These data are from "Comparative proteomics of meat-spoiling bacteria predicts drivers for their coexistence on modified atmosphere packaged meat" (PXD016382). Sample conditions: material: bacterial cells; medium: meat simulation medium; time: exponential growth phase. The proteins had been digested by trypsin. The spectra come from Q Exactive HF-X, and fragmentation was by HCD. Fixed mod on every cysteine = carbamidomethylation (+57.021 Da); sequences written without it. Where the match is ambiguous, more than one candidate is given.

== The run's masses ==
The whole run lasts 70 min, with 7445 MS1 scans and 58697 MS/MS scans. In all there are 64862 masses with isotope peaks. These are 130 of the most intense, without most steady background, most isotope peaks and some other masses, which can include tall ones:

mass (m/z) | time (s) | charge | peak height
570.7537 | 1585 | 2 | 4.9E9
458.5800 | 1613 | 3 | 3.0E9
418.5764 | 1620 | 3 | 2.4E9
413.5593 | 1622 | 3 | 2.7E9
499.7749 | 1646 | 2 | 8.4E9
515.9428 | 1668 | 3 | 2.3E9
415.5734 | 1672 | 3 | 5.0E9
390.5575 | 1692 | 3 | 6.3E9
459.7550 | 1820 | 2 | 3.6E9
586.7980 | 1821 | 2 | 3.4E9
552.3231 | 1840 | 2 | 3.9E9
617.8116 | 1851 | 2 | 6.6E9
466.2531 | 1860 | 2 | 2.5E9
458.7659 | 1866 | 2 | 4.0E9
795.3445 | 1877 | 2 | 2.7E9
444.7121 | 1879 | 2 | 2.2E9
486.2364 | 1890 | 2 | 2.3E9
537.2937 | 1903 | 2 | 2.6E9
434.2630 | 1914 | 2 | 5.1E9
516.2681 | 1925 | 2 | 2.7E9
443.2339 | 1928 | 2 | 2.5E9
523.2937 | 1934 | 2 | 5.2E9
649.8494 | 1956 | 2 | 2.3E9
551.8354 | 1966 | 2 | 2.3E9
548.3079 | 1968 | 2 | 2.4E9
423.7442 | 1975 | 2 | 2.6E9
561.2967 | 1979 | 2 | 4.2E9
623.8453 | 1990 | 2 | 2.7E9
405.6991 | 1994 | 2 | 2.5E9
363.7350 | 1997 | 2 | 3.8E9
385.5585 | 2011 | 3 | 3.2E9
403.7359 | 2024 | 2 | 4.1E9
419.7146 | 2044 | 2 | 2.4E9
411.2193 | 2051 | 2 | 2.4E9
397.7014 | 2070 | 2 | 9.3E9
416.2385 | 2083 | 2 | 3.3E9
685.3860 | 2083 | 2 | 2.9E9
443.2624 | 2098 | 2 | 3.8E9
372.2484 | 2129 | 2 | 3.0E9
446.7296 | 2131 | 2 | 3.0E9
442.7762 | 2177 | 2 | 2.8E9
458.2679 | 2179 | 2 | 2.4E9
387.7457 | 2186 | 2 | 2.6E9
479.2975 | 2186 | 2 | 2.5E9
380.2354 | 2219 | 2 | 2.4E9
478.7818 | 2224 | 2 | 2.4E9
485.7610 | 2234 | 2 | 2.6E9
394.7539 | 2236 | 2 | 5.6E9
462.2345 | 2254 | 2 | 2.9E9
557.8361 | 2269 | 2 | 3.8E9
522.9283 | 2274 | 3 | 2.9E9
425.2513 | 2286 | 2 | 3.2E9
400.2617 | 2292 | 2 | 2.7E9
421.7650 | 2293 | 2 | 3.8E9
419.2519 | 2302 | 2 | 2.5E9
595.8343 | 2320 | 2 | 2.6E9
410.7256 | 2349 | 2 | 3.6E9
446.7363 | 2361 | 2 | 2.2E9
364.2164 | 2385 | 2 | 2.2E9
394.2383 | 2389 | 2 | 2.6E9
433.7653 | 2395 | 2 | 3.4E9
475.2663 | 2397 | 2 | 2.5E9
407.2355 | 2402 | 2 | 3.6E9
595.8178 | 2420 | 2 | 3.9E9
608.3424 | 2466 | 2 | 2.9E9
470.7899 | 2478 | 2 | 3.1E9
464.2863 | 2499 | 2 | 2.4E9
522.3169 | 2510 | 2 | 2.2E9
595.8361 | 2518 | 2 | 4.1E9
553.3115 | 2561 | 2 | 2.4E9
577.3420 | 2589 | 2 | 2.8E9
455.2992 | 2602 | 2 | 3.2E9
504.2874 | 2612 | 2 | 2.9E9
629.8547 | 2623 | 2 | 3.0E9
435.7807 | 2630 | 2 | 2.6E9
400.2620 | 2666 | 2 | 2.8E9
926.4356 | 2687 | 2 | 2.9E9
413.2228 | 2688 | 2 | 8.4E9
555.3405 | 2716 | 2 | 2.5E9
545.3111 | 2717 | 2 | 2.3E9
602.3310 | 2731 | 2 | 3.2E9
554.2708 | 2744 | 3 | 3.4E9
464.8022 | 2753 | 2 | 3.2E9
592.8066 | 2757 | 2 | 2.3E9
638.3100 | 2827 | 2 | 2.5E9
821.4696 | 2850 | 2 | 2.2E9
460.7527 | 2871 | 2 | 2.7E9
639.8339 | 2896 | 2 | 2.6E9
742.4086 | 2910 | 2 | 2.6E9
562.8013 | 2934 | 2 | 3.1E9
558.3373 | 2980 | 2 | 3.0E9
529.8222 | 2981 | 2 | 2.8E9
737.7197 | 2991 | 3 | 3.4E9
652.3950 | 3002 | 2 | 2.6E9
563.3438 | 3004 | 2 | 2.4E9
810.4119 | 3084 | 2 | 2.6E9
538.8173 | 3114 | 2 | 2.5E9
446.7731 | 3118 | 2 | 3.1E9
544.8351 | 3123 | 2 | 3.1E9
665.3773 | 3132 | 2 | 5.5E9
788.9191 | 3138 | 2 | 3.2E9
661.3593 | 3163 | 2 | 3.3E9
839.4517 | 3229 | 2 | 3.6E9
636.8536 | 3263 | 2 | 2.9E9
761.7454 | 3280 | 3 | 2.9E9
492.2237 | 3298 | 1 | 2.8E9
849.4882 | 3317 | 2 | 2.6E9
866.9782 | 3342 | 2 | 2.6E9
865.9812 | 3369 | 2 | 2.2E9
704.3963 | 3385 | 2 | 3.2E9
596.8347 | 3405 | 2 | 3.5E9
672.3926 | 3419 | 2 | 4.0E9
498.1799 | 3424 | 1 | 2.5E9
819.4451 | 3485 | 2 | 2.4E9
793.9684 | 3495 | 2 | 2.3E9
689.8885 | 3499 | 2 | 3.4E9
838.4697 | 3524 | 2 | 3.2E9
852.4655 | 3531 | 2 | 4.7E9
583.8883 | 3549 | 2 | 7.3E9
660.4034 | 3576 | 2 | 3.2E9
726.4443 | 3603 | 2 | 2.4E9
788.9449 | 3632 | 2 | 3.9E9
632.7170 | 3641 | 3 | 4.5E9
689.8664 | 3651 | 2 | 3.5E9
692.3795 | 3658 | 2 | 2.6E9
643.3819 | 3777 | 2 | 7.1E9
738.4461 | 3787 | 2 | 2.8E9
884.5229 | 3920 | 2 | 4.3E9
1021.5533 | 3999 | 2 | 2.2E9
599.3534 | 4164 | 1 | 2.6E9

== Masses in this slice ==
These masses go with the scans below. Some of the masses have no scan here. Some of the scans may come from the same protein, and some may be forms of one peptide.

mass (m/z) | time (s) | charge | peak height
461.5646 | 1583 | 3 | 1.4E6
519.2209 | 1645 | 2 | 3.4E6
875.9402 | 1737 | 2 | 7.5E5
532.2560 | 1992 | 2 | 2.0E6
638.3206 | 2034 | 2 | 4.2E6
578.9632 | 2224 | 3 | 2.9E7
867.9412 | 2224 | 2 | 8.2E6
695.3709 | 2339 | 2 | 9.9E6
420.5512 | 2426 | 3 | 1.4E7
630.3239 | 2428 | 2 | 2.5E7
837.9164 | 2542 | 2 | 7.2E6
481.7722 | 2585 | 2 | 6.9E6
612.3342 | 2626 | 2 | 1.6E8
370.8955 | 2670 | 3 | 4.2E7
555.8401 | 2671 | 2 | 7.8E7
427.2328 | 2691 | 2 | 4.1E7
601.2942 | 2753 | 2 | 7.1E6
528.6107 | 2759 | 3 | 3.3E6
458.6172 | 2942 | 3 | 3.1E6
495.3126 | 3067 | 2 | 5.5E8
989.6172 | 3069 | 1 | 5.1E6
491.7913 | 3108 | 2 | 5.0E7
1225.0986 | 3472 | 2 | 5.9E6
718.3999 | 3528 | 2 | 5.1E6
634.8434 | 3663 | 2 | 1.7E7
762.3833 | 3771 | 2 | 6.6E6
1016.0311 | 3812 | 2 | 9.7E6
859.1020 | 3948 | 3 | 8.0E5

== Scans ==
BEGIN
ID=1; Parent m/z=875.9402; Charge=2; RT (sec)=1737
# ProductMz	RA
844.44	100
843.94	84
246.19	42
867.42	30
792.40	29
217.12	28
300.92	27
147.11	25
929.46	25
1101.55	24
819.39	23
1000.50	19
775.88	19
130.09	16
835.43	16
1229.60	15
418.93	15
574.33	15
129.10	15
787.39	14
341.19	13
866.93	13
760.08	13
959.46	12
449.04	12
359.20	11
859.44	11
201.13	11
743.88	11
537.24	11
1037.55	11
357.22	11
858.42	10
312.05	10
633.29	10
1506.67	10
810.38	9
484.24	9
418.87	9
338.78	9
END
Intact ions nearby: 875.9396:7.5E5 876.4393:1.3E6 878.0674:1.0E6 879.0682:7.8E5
Peak identities: 129.10 [y1-H2O+] | 130.09 [y1-NH3+] | 147.11 [y1+] | 201.13 [b2+] | 246.19 [y2+] | 341.19 [b4-H2O+] | 357.22 [y3-H2O+] | 359.20 [b4+] | 574.33 [y5+] | 633.29 [b6-NH3+] | 743.88 [y14-CH4SO++] | 775.88 [y14++] | 787.39 [y15-CH4SO++] | 792.40 [y7+] | 810.38 [y15-H2O++] | 819.39 [y15++] | 843.94 [parent-CH4SO++] | 844.44 [parent-CH4SO++ 13C] | 866.93 [parent-H2O++] | 867.42 [parent-NH3++] | 929.46 [y8+] | 959.46 [b9+] | 1000.50 [y9+] | 1037.55 [y10-CH4SO+] | 1101.55 [y10+] | 1229.60 [y11+]
Candidates, best first:
#1 ISGTYQTAHAM[Oxidation]AQEVK [very high, 99%]

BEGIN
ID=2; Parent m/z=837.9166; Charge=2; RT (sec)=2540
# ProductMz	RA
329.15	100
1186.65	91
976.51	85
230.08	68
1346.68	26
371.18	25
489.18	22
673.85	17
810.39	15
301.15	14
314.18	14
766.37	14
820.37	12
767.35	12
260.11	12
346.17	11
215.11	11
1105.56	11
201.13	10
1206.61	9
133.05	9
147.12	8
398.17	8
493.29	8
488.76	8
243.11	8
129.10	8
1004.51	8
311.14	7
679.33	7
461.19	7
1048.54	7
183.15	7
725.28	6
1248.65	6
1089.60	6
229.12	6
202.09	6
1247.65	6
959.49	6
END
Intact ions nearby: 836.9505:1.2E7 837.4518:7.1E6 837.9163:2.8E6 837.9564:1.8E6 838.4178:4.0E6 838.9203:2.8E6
Peak identities: 129.10 [y1-H2O+] | 133.05 [imm. C(cam)] | 147.12 [y1+] | 201.13 [LS internal] | 202.09 [a2+] | 215.11 [DV internal] | 230.08 [b2+] | 260.11 [VC internal] | 301.15 [a3+] | 311.14 [b3-H2O+] | 329.15 [b3+] | 371.18 [CPL internal] | 461.19 [a4+] | 488.76 [y9++] | 489.18 [b4+] | 673.85 [y12++] | 679.33 [y6+] | 766.37 [y7+] | 959.49 [y9-NH3+] | 976.51 [y9+] | 1089.60 [y10+] | 1186.65 [y11+] | 1346.68 [y12+]
Candidates, best first:
#1 NDVCPLPLSSTENTK [very high, 99%]

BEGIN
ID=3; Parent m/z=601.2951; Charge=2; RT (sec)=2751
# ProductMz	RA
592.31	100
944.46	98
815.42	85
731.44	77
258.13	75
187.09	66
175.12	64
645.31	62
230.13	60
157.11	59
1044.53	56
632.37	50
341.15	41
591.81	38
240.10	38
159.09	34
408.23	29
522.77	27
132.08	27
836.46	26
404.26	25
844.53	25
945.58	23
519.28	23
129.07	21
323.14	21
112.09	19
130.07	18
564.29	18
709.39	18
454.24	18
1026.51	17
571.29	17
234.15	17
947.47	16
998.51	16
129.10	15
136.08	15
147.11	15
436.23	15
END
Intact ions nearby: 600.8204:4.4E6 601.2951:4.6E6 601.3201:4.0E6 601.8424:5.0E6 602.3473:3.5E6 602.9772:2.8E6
Peak identities: 136.08 [imm. Y] | 159.09 [imm. W] | 175.12 [y1+] | 230.13 [a2+] | 645.31 [y5+] | 815.42 [y7+] | 944.46 [y8+]
Candidates, best first:
#1 AWEGLGYYSR [high, 90%]

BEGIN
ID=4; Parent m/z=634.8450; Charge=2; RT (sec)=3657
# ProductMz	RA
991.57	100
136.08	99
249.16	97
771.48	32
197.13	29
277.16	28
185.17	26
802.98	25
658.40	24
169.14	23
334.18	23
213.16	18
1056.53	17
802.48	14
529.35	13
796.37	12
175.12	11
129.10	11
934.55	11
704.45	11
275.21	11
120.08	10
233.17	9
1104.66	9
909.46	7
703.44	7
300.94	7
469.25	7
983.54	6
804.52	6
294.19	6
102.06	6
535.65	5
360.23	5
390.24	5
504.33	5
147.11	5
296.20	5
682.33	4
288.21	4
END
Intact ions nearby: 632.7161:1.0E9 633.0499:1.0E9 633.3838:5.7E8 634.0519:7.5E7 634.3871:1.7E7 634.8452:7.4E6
Peak identities: 120.08 [imm. F] | 129.10 [y1-H2O+] | 147.11 [y1+] | 185.17 [a2+] | 213.16 [b2+] | 277.16 [y2-NH3+] | 294.19 [y2+] | 360.23 [b3+] | 682.33 [y5+] | 796.37 [y6+] | 909.46 [y7+] | 1056.53 [y8+]
Candidates, best first:
#1 VLFINWSDFK [very high, 99%]
Probably co-isolated: YLGYLEQLLR/2 at m/z 634.36, with 175.12 [y1+] | 288.21 [y2+] | 334.18 [b3+] | 529.35 [y4+] | 658.40 [y5+] | 771.48 [y6+] | 934.55 [y7+] | 991.57 [y8+] | 1104.66 [y9+]

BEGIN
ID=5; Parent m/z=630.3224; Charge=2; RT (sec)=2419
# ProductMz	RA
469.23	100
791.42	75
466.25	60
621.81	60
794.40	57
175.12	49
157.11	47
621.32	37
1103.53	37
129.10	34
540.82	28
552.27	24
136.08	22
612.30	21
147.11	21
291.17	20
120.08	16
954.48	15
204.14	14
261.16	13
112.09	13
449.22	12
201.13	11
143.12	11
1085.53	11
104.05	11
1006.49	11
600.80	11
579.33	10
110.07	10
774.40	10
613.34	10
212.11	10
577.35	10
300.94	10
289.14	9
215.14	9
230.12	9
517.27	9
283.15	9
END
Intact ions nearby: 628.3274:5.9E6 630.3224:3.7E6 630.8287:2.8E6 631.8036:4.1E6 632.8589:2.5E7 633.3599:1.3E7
Peak identities: 104.05 [imm. M] | 112.09 [imm. R-NH3] | 136.08 [imm. Y] | 157.11 [y1-H2O+] | 175.12 [y1+] | 289.14 [y2-NH3+] | 449.22 [b4-NH3+] | 466.25 [b4+] | 469.23 [y3+] | 552.27 [y9++] | 579.33 [b5+] | 621.32 [parent-H2O++] | 621.81 [parent-NH3++] | 791.42 [b7+] | 794.40 [y6+] | 954.48 [b8+] | 1006.49 [y8+] | 1085.53 [b9+] | 1103.53 [y9+]
Candidates, best first:
#1 RPPDLPDYMR [very high, 99%]

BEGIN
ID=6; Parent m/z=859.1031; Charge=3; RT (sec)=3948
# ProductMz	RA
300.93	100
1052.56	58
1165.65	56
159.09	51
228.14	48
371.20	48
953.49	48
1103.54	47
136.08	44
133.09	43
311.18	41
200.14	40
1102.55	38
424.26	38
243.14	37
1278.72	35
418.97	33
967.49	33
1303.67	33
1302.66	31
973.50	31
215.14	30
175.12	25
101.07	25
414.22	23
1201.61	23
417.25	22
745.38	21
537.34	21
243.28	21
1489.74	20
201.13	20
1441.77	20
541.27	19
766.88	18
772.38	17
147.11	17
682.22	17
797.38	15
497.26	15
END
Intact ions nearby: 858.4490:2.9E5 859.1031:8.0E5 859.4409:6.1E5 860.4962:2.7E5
Peak identities: 101.07 [imm. Q] | 136.08 [imm. Y] | 175.12 [y1+] | 215.14 [a2+] | 243.14 [b2+] | 371.20 [b3+] | 953.49 [y8+] | 1052.56 [y9+] | 1165.65 [y10+] | 1278.72 [y11+]
Candidates, best first:
#1 IEQMIDAM[Oxidation]DAYIIVDDLNHLAR [moderate, 65%]
#2 IEQM[Oxidation]IDAMDAYIIVDDLNHLAR [very low, 20%]
The fragments leave the site open.

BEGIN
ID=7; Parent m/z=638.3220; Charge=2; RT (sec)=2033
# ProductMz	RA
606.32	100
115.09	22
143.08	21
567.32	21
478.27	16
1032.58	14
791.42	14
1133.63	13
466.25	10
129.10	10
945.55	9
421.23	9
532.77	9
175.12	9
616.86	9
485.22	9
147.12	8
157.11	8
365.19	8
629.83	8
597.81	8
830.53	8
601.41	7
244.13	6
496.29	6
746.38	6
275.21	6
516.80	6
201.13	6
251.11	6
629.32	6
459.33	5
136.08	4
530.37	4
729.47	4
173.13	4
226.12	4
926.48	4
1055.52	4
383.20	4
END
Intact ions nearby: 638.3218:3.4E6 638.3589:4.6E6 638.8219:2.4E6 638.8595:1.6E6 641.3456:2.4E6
Compared with scan 5, the neutral mass is about 16.00 Da heavier. Shared peaks include scan 5's b4+, b7+ and y1+. Moved by the same mass: that scan's y3+ to 485.22.
Peak identities: 136.08 [imm. Y] | 175.12 [y1+] | 466.25 [b4+] | 485.22 [y3+] | 791.42 [b7+]
Candidates, best first:
#1 RPPDLPDYM[Oxidation]R [high, 90%]

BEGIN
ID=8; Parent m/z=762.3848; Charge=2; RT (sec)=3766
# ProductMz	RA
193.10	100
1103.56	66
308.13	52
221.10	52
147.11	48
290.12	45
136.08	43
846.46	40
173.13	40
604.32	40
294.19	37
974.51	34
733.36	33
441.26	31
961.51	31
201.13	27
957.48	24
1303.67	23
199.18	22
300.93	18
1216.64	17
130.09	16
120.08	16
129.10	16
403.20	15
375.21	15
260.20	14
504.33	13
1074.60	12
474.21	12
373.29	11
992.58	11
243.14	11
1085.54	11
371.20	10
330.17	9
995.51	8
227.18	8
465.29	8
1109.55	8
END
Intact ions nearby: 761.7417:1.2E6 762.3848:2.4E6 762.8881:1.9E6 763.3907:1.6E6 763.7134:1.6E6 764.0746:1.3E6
Peak identities: 120.08 [imm. F] | 129.10 [y1-H2O+] | 130.09 [y1-NH3+] | 136.08 [imm. Y] | 147.11 [y1+] | 173.13 [SL-CO internal] | 193.10 [a2+] | 201.13 [SL internal] | 221.10 [b2+] | 243.14 [LE internal] | 290.12 [b3-H2O+] | 294.19 [y2+] | 308.13 [b3+] | 330.17 [SLE internal] | 371.20 [LEQ internal] | 403.20 [b4-H2O+] | 441.26 [y3+] | 604.32 [y4+] | 733.36 [y5+] | 846.46 [y6+] | 957.48 [y7-NH3+] | 974.51 [y7+] | 1085.54 [y8-H2O+] | 1103.56 [y8+] | 1216.64 [y9+] | 1303.67 [y10+]
Candidates, best first:
#1 GYSLEQLEYFFK [very high, 99%]

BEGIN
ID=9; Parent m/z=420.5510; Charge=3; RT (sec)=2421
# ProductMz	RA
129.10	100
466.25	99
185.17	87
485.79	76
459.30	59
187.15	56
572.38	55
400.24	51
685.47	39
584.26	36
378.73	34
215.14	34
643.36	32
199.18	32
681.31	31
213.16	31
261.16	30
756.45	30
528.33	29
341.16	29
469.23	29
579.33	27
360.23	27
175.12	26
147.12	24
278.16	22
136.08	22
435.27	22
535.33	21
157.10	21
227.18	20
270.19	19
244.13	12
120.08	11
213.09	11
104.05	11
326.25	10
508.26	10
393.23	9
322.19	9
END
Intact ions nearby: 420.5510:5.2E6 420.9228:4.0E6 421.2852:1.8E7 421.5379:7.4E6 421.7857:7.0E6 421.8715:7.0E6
Same neutral mass as scan 5, in a different charge state and at about the same time. The peaks in common include that scan's b4+, b5+, y1+ and y3+.
Peak identities: 104.05 [imm. M] | 136.08 [imm. Y] | 175.12 [y1+] | 341.16 [y5++] | 466.25 [b4+] | 469.23 [y3+] | 579.33 [b5+] | 584.26 [y4+] | 681.31 [y5+]
Candidates, best first:
#1 RPPDLPDYMR [very high, 99%]

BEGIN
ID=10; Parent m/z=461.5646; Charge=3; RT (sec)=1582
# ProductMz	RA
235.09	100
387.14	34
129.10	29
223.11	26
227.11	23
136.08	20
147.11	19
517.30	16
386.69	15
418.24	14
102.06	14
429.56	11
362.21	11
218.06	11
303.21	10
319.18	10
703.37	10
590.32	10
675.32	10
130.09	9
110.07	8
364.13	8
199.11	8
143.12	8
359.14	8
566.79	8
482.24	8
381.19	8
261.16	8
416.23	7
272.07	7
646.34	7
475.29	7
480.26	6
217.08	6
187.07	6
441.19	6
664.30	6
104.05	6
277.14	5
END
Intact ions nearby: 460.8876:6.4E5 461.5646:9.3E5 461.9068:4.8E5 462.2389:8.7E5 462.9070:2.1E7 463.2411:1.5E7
Peak identities: 102.06 [imm. E] | 129.10 [y1-H2O+] | 130.09 [y1-NH3+] | 136.08 [imm. Y] | 147.11 [y1+] | 223.11 [a2+] | 261.16 [y2+] | 362.21 [y3+] | 475.29 [y4+] | 566.79 [y9++] | 590.32 [y5+] | 664.30 [b5+]
Candidates, best first:
#1 SYREQEDLTNK [very high, 99%]

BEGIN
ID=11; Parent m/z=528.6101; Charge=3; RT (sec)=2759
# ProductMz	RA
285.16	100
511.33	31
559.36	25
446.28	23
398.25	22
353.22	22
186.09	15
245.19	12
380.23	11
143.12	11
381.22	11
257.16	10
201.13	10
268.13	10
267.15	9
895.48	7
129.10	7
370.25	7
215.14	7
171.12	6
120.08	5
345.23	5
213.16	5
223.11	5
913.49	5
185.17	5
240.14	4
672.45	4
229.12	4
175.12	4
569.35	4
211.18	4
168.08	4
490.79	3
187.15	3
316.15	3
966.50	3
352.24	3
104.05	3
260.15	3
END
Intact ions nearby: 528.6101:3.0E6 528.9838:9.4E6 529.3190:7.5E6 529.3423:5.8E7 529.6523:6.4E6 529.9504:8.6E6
Peak identities: 120.08 [imm. F] | 201.13 [a2+] | 229.12 [b2+] | 966.50 [y8+]
Candidates, best first:
#1 VEELFAEVYKNDK [low, 60%]

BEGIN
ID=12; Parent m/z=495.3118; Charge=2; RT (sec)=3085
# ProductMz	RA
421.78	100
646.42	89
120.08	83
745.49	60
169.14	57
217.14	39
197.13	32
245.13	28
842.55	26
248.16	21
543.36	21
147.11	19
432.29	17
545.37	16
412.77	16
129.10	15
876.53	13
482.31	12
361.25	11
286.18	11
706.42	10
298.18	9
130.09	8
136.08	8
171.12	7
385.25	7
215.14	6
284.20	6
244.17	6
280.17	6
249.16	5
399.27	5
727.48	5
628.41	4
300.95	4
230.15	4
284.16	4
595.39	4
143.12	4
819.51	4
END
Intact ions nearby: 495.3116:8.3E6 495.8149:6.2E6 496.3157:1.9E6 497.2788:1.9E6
Peak identities: 120.08 [imm. F] | 129.10 [y1-H2O+] | 130.09 [y1-NH3+] | 147.11 [y1+] | 169.14 [PV-CO internal] | 197.13 [PV internal] | 215.14 [TI internal] | 217.14 [a2+] | 230.15 [y2-H2O+] | 245.13 [b2+] | 248.16 [y2+] | 280.17 [PVT-H2O internal] | 286.18 [TIA internal] | 298.18 [PVT internal] | 361.25 [y3+] | 385.25 [VTIA internal] | 399.27 [TIAL internal] | 412.77 [y8-H2O++] | 421.78 [y8++] | 432.29 [y4+] | 482.31 [PVTIA internal] | 545.37 [y5+] | 595.39 [PVTIAL internal] | 628.41 [y6-H2O+] | 646.42 [y6+] | 727.48 [y7-H2O+] | 745.49 [y7+] | 842.55 [y8+]
Candidates, best first:
#1 FPVTIALTK [very high, 99%]
Probably co-isolated: LGLYPSVLK/2 at m/z 495.31, with 171.12 [b2+] | 284.20 [b3+] | 543.36 [y5+] | 706.42 [y6+] | 819.51 [y7+] | 876.53 [y8+]

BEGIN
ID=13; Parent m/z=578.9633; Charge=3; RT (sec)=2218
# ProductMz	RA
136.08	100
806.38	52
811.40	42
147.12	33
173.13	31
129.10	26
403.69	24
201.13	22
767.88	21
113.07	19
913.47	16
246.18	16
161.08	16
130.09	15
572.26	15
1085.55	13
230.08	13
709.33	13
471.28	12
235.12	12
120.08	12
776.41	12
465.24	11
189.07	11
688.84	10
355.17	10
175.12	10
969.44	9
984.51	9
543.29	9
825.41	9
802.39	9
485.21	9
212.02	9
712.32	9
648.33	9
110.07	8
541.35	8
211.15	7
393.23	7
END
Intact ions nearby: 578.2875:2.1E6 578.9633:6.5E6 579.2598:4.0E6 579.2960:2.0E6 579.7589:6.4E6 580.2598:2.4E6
Compared with scan 1, this peptide measures about 16.00 Da lighter. The peaks in common include that scan's b2+, y1+ and y2+. Shifted by that mass, divided by the ion's charge: that scan's y7+ to 776.41, y8+ to 913.47, y9+ to 984.51, y10+ to 1085.55, y14++ to 767.88.
Peak identities: 110.07 [imm. H] | 129.10 [y1-H2O+] | 130.09 [y1-NH3+] | 136.08 [imm. Y] | 147.12 [y1+] | 173.13 [a2+] | 201.13 [b2+] | 246.18 [y2+] | 543.29 [y10++] | 688.84 [y12++] | 767.88 [y14++] | 776.41 [y7+] | 802.39 [y15-H2O++] | 811.40 [y15++] | 913.47 [y8+] | 984.51 [y9+] | 1085.55 [y10+]
Candidates, best first:
#1 ISGTYQTAHAMAQEVK [very high, 99%]
Probably co-isolated: GMYPHYMMK/2 at m/z 579.26, with 189.07 [b2+] | 572.26 [y4+] | 709.33 [y5+] | 806.38 [y6+] | 969.44 [y7+]

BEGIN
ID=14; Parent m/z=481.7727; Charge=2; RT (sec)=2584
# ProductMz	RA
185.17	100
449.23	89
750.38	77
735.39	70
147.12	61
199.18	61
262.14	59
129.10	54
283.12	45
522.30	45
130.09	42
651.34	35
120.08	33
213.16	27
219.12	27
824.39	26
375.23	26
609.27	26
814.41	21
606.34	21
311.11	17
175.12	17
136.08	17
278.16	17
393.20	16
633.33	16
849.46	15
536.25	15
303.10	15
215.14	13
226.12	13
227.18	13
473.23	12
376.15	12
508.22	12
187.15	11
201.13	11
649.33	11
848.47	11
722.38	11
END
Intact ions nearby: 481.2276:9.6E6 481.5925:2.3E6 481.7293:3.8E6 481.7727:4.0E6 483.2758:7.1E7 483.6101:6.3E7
Peak identities: 129.10 [y1-H2O+] | 130.09 [y1-NH3+] | 147.12 [y1+] | 185.17 [a2+] | 213.16 [b2+] | 278.16 [y2+] | 473.23 [TLEE internal] | 536.25 [y4+] | 649.33 [y5+] | 750.38 [y6+] | 849.46 [y7+]
Candidates, best first:
#1 LVTLEEMK [very high, 99%]
Probably co-isolated: M[Oxidation]YEFLDK/2 at m/z 481.23, with 262.14 [y2+] | 311.11 [b2+] | 375.23 [y3+] | 522.30 [y4+] | 651.34 [y5+] | 814.41 [y6+]

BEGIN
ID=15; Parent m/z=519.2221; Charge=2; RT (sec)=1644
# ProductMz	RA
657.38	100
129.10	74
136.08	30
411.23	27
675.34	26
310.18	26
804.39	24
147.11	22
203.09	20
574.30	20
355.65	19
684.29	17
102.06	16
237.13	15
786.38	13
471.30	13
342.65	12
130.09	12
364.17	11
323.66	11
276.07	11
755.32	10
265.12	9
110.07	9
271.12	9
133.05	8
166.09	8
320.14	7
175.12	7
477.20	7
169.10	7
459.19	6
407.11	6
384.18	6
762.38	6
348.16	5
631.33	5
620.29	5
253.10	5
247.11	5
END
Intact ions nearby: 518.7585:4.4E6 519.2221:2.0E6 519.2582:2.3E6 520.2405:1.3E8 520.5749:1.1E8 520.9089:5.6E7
Peak identities: 129.10 [y1-H2O+] | 130.09 [y1-NH3+] | 133.05 [a1+] | 147.11 [y1+] | 276.07 [b2+] | 407.11 [b3+] | 471.30 [y4+] | 631.33 [y5+] | 762.38 [y6+]
Candidates, best first:
#1 CDMCPVQK [high, 90%]

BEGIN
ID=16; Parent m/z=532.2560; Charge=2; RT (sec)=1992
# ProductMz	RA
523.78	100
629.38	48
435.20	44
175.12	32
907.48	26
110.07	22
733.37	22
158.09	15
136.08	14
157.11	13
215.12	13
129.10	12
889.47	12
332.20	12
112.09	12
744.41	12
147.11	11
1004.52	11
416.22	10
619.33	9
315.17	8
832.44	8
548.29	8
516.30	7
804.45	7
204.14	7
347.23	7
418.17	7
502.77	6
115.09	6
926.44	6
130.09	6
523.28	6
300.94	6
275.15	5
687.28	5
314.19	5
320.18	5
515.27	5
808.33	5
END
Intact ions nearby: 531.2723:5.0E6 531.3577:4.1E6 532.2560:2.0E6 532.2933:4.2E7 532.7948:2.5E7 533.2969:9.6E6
Peak identities: 110.07 [imm. H] | 130.09 [y1-NH3+] | 147.11 [y1+] | 687.28 [b6+] | 926.44 [y8+]
Candidates, best first:
#1 HSADFEMVK [high, 90%]

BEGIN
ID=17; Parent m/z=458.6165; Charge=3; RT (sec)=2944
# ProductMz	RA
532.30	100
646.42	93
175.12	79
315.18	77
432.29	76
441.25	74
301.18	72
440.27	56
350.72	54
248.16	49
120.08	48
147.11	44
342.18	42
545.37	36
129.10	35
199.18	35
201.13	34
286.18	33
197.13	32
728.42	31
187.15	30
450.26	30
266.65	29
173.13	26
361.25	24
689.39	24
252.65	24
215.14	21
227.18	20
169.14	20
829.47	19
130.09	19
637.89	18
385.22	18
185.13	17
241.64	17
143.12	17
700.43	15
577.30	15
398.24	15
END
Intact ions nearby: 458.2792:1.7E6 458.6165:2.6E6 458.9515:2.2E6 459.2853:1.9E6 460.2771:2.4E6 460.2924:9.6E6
Against scan 12, the neutral mass is about 384.22 Da heavier. Recurring here: scan 12's y1+, y2+, y3+, y4+, y5+ and y6+.
Peak identities: 120.08 [imm. F] | 129.10 [y1-H2O+] | 130.09 [y1-NH3+] | 147.11 [y1+] | 169.14 [PV-CO internal] | 185.13 [IA internal] | 187.15 [TI-CO internal] | 197.13 [PV internal] | 201.13 [a2+] | 215.14 [TI internal] | 248.16 [y2+] | 266.65 [b4++] | 286.18 [TIA internal] | 315.18 [b5++] | 361.25 [y3+] | 385.22 [b3+] | 432.29 [y4+] | 532.30 [b4+] | 545.37 [y5+] | 637.89 [y11++] | 646.42 [y6+] | 700.43 [a6+] | 728.42 [b6+] | 829.47 [b7+]
Candidates, best first:
#1 VERFPVTIALTK [very high, 99%]

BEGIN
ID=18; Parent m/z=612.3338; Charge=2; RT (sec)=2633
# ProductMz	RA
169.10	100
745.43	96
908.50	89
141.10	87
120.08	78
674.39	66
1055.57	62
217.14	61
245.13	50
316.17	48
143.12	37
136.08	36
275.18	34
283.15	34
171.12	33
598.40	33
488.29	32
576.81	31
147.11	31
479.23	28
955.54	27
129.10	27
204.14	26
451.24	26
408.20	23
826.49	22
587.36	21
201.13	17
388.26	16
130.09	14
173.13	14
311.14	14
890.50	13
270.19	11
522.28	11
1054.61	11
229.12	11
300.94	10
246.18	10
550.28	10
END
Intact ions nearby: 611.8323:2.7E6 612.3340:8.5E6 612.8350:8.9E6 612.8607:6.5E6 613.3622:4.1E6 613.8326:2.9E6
Peak identities: 120.08 [imm. F] | 129.10 [y1-H2O+] | 130.09 [y1-NH3+] | 136.08 [imm. Y] | 141.10 [a2+] | 143.12 [AV-CO internal] | 147.11 [y1+] | 169.10 [b2+] | 171.12 [AV internal] | 217.14 [PF-CO internal] | 245.13 [PF internal] | 246.18 [y2+] | 283.15 [FY-CO internal] | 311.14 [FY internal] | 316.17 [b3+] | 408.20 [PFY internal] | 451.24 [a4+] | 479.23 [b4+] | 488.29 [y5+] | 522.28 [a5+] | 550.28 [b5+] | 576.81 [y11++] | 587.36 [y6+] | 674.39 [y7+] | 745.43 [y8+] | 908.50 [y9+] | 1055.57 [y10+]
Candidates, best first:
#1 APFYASVGNAVK [very high, 99%]

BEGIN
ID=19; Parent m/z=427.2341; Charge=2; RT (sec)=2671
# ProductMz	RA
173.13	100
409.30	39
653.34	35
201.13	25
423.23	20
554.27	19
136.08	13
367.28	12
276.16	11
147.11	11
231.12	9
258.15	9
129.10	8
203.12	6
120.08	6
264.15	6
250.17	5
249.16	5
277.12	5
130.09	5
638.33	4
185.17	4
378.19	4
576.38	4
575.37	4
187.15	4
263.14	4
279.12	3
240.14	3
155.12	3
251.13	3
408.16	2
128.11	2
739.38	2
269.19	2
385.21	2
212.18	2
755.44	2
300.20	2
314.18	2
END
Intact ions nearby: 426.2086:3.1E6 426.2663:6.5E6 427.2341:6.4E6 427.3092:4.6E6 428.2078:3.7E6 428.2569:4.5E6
Peak identities: 120.08 [imm. F] | 129.10 [y1-H2O+] | 130.09 [y1-NH3+] | 147.11 [y1+] | 173.13 [a2+] | 201.13 [b2+] | 203.12 [VM-CO internal] | 231.12 [VM internal] | 251.13 [MF-CO internal] | 258.15 [y2-H2O+] | 276.16 [y2+] | 277.12 [FE internal] | 279.12 [MF internal] | 300.20 [b3+] | 378.19 [VMF internal] | 408.16 [MFE internal] | 423.23 [y3+] | 554.27 [y4+] | 653.34 [y5+]
Candidates, best first:
#1 SLVMFEK [very high, 99%]

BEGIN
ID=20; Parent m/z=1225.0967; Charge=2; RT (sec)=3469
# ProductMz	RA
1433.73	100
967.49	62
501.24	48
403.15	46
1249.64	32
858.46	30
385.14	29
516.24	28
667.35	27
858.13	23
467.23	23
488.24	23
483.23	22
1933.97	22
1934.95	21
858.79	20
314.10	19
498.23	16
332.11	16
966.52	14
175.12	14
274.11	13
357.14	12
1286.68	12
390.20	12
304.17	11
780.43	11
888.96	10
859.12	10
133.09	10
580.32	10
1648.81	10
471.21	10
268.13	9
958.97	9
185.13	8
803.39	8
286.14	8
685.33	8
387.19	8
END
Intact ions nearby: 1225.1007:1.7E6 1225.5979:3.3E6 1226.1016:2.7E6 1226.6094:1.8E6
Peak identities: 175.12 [y1+] | 185.13 [AL internal] | 268.13 [PTS-H2O internal] | 274.11 [SDA internal] | 286.14 [PTS internal] | 304.17 [y2+] | 314.10 [b3-H2O+] | 332.11 [b3+] | 385.14 [b4-H2O+] | 387.19 [SDAL internal] | 403.15 [b4+] | 467.23 [y3+] | 488.24 [a5+] | 498.23 [b5-H2O+] | 501.24 [PTSSQ internal] | 516.24 [b5+] | 580.32 [y4+] | 667.35 [y5+] | 780.43 [y6+] | 958.97 [y17-NH3++] | 966.52 [y7+] | 967.49 [y17++] | 1249.64 [y10+] | 1433.73 [y12+] | 1648.81 [y14+] | 1933.97 [y17+]
Candidates, best first:
#1 ESDALPTSSQPSPGEWLSLYER [very high, 99%]

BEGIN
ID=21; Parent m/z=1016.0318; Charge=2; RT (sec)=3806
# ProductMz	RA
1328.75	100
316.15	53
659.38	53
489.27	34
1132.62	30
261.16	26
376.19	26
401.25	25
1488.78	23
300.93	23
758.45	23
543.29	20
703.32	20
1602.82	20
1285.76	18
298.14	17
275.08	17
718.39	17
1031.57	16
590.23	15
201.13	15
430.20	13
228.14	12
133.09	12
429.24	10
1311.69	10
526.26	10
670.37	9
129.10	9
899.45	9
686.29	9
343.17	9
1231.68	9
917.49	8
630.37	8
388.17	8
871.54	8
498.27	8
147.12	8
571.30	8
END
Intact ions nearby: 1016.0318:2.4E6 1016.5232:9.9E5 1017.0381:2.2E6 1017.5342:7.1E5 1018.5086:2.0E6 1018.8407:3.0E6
Peak identities: 129.10 [y1-H2O+] | 147.12 [y1+] | 201.13 [b2+] | 228.14 [IN internal] | 261.16 [y2+] | 275.08 [NC internal] | 298.14 [b3-H2O+] | 316.15 [b3+] | 343.17 [DIN internal] | 376.19 [y3+] | 388.17 [INC internal] | 401.25 [a4+] | 429.24 [b4+] | 430.20 [SDIN internal] | 489.27 [y4+] | 526.26 [b5-NH3+] | 543.29 [b5+] | 571.30 [PVTCI internal] | 659.38 [y6+] | 670.37 [PVTCIV internal] | 686.29 [b6-NH3+] | 703.32 [b6+] | 758.45 [y7+] | 871.54 [y8+] | 899.45 [b8+] | 1031.57 [y9+] | 1132.62 [y10+] | 1231.68 [y11+] | 1328.75 [y12+] | 1488.78 [y13+] | 1602.82 [y14+]
Candidates, best first:
#1 LSDINCPVTCIVGLLDNK [very high, 99%]

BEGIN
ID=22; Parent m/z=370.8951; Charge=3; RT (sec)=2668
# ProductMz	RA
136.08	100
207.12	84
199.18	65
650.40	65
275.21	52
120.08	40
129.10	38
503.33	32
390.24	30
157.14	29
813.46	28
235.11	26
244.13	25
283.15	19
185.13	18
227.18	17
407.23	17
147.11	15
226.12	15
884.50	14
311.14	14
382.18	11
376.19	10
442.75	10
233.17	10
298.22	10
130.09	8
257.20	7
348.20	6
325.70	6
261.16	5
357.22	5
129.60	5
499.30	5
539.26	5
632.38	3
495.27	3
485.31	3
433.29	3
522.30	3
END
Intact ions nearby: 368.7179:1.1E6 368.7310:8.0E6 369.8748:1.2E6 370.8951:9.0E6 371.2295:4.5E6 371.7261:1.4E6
Peak identities: 120.08 [imm. F] | 129.10 [y1-H2O+] | 129.60 [y2-NH3++] | 130.09 [y1-NH3+] | 136.08 [imm. Y] | 147.11 [y1+] | 157.14 [LA-CO internal] | 185.13 [LA internal] | 199.18 [a2+] | 207.12 [AY-CO internal] | 227.18 [b2+] | 233.17 [FI-CO internal] | 235.11 [AY internal] | 244.13 [DK internal] | 257.20 [y2-H2O+] | 261.16 [FI internal] | 275.21 [y2+] | 283.15 [YF-CO internal] | 298.22 [b3+] | 311.14 [YF internal] | 325.70 [y5++] | 348.20 [LAY internal] | 357.22 [IDK internal] | 376.19 [FID internal] | 382.18 [AYF internal] | 390.24 [y3+] | 407.23 [y6++] | 442.75 [y7++] | 485.31 [y4-H2O+] | 495.27 [LAYF internal] | 499.30 [y8++] | 503.33 [y4+] | 539.26 [YFID internal] | 632.38 [y5-H2O+] | 650.40 [y5+] | 813.46 [y6+] | 884.50 [y7+]
Candidates, best first:
#1 LLAYFIDKK [very high, 99%]

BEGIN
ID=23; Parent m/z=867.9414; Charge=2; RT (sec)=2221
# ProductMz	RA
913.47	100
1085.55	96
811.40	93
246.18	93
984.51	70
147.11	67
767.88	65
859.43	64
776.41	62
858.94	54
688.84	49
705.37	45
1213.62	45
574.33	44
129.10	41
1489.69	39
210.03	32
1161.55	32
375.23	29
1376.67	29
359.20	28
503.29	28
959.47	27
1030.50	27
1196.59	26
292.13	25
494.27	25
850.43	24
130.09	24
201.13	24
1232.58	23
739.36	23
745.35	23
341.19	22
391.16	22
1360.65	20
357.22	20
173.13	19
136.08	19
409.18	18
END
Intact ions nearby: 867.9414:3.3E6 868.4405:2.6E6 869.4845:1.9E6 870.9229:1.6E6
The same neutral mass as scan 13, in a different charge state and at about the same time. Recurring here: that scan's y2+, y7+, y8+, y9+, y10+, y12++, y14++ and y15++.
Peak identities: 129.10 [y1-H2O+] | 130.09 [y1-NH3+] | 136.08 [imm. Y] | 147.11 [y1+] | 173.13 [a2+] | 201.13 [b2+] | 246.18 [y2+] | 292.13 [YQ internal] | 341.19 [b4-H2O+] | 357.22 [y3-H2O+] | 359.20 [b4+] | 375.23 [y3+] | 409.18 [SGTY internal] | 503.29 [y4+] | 574.33 [y5+] | 688.84 [y12++] | 705.37 [y6+] | 739.36 [y13++] | 745.35 [b14++] | 767.88 [y14++] | 776.41 [y7+] | 811.40 [y15++] | 858.94 [parent-H2O++] | 859.43 [parent-NH3++] | 913.47 [y8+] | 959.47 [b9+] | 984.51 [y9+] | 1030.50 [b10+] | 1085.55 [y10+] | 1161.55 [b11+] | 1196.59 [y11-NH3+] | 1213.62 [y11+] | 1232.58 [b12+] | 1360.65 [b13+] | 1489.69 [b14+]
Candidates, best first:
#1 ISGTYQTAHAMAQEVK [very high, 99%]

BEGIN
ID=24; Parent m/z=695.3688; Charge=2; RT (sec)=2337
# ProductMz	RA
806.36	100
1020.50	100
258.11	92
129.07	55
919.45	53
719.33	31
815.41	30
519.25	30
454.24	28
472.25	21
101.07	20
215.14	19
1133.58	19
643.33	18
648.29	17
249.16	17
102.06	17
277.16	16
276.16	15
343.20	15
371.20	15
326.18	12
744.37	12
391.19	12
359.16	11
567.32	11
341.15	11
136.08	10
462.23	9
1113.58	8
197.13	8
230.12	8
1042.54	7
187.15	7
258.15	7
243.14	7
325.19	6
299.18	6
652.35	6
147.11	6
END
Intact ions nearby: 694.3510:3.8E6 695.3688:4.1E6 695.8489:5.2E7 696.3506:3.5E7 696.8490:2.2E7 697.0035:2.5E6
Peak identities: 101.07 [imm. Q] | 102.06 [imm. E] | 136.08 [imm. Y] | 249.16 [a2+] | 277.16 [b2+] | 643.33 [y5+] | 744.37 [y6+] | 815.41 [y7+] | 1042.54 [y9+] | 1113.58 [y10+]
Candidates, best first:
#1 YLANIATPENQR [high, 90%]
Probably co-isolated: GAEITISAEGADEK/2 at m/z 695.85, with 129.07 [b2+] | 147.11 [y1+] | 258.11 [b3+] | 276.16 [y2+] | 371.20 [b4+] | 391.19 [y3+] | 472.25 [b5+] | 519.25 [y5+] | 648.29 [y6+] | 719.33 [y7+] | 806.36 [y8+] | 919.45 [y9+] | 1020.50 [y10+] | 1133.58 [y11+]

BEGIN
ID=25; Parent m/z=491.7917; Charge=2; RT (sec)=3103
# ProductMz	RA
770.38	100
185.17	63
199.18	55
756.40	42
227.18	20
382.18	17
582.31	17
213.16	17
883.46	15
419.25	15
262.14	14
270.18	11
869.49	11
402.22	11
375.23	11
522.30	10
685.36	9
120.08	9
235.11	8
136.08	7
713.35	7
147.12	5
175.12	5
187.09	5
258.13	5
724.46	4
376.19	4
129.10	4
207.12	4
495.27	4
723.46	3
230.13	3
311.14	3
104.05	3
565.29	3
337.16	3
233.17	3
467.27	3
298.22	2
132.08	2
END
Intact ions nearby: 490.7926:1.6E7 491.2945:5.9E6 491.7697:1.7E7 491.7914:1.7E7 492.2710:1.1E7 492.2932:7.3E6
Compared with scan 22, the neutral mass is about 128.09 Da lighter. Recurring here: that scan's b2+, b3+ and y1+. Moved by the same mass: that scan's y3+ to 262.14 (y2+ here), y4+ to 375.23 (y3+ here), y5+ to 522.30 (y4+ here), y6+ to 685.36 (y5+ here), y7+ to 756.40 (y6+ here).
Peak identities: 120.08 [imm. F] | 129.10 [y1-H2O+] | 136.08 [imm. Y] | 147.12 [y1+] | 199.18 [a2+] | 227.18 [b2+] | 262.14 [y2+] | 298.22 [b3+] | 375.23 [y3+] | 382.18 [AYF internal] | 495.27 [LAYF internal] | 522.30 [y4+] | 685.36 [y5+] | 756.40 [y6+] | 869.49 [y7+]
Candidates, best first:
#1 LLAYFIDK [very high, 99%]
Probably co-isolated: VLGMYPFR/2 at m/z 491.77, with 175.12 [y1+] | 213.16 [b2+] | 270.18 [b3+] | 419.25 [y3+] | 582.31 [y4+] | 713.35 [y5+] | 770.38 [y6+] | 883.46 [y7+]

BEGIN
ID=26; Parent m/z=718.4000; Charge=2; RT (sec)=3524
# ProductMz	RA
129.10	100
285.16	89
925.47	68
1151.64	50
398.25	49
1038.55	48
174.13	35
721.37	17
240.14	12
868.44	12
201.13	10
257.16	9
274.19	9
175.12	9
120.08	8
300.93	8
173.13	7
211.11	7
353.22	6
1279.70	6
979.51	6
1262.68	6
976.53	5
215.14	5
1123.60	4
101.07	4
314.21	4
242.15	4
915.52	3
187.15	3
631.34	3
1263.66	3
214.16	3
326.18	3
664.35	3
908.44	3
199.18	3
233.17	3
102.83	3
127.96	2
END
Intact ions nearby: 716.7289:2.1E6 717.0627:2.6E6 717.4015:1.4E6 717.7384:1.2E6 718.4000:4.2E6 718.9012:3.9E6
Peak identities: nothing assigned
Candidates, best first: unidentified

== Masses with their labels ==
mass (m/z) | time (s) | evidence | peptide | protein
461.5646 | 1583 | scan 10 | SYREQEDLTNK | DegV family protein (A0A1D2KJE1)
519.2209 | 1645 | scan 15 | CDMCPVQK | mutY
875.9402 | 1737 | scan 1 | ISGTYQTAHAM[Oxidation]AQEVK | DegV family protein (A0A1D2KJE1)
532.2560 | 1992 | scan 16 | HSADFEMVK | nhaK
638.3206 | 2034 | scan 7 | RPPDLPDYM[Oxidation]R | pfpI
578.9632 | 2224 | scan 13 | ISGTYQTAHAMAQEVK | DegV family protein (A0A1D2KJE1)
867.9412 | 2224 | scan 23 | ISGTYQTAHAMAQEVK | DegV family protein (A0A1D2KJE1)
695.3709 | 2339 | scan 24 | YLANIATPENQR | nhaK
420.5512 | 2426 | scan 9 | RPPDLPDYMR | pfpI
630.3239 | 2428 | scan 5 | RPPDLPDYMR | pfpI
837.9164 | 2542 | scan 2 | NDVCPLPLSSTENTK | YcxB-like protein domain-containing protein (A0A2X0S337)
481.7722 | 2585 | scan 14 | LVTLEEMK | mutY
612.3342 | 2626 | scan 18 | APFYASVGNAVK | pdxT
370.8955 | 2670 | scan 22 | LLAYFIDKK | pdxT
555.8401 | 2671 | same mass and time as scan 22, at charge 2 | LLAYFIDKK | pdxT
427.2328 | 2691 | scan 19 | SLVMFEK | DegV family protein (A0A1D2KJE1)
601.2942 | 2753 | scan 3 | AWEGLGYYSR | mutY
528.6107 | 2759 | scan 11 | VEELFAEVYKNDK (uncertain) | DegV family protein (A0A1D2KJE1), if the peptide is right
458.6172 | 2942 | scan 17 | VERFPVTIALTK | YcxB-like protein domain-containing protein (A0A2X0S337)
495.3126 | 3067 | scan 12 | FPVTIALTK | YcxB-like protein domain-containing protein (A0A2X0S337)
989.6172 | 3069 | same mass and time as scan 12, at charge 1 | FPVTIALTK | YcxB-like protein domain-containing protein (A0A2X0S337)
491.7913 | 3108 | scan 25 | LLAYFIDK | pdxT
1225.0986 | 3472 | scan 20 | ESDALPTSSQPSPGEWLSLYER | DegV family protein (A0A1D2KJE1)
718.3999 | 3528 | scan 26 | unknown | -
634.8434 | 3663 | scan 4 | VLFINWSDFK | YcxB-like protein domain-containing protein (A0A2X0S337)
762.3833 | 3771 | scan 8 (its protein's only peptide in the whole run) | GYSLEQLEYFFK | iolT (rests on one peptide)
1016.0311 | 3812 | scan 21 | LSDINCPVTCIVGLLDNK | menH
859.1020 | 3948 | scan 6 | IEQMIDAM[Oxidation]DAYIIVDDLNHLAR (site uncertain) | DegV family protein (A0A1D2KJE1)

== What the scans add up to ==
- Scans 1, 6, 10, 13, 19, 20 and 23: 5 peptides of DegV family protein (CNY62_07040, A0A1D2KJE1). These scans cover residues 36-46, 54-75, 92-107, 147-168 and 195-201 of its 280 residues. Scan 11 may belong here too.
- Scans 2, 4, 12 and 17: 4 peptides of YcxB-like protein domain-containing protein (BTBSAS_100010, A0A2X0S337). These scans cover residues 90-101, 112-121 and 136-150 of its 174 residues.
- Scans 3, 14 and 15: 3 peptides of Adenine DNA glycosylase (mutY, A0A2X0S7G7). These scans cover residues 82-91, 205-212 and 331-338 of its 360 residues.
- Scans 16 and 24: 2 peptides of Na+/H+ antiporter (nhaK, A0A1D2LCE9). These scans cover residues 594-605 and 630-638 of its 689 residues.
- Scans 18, 22 and 25: 3 peptides of glutaminase (pdxT, A0A1D2L149). These scans cover residues 132-143 and 175-183 of its 189 residues.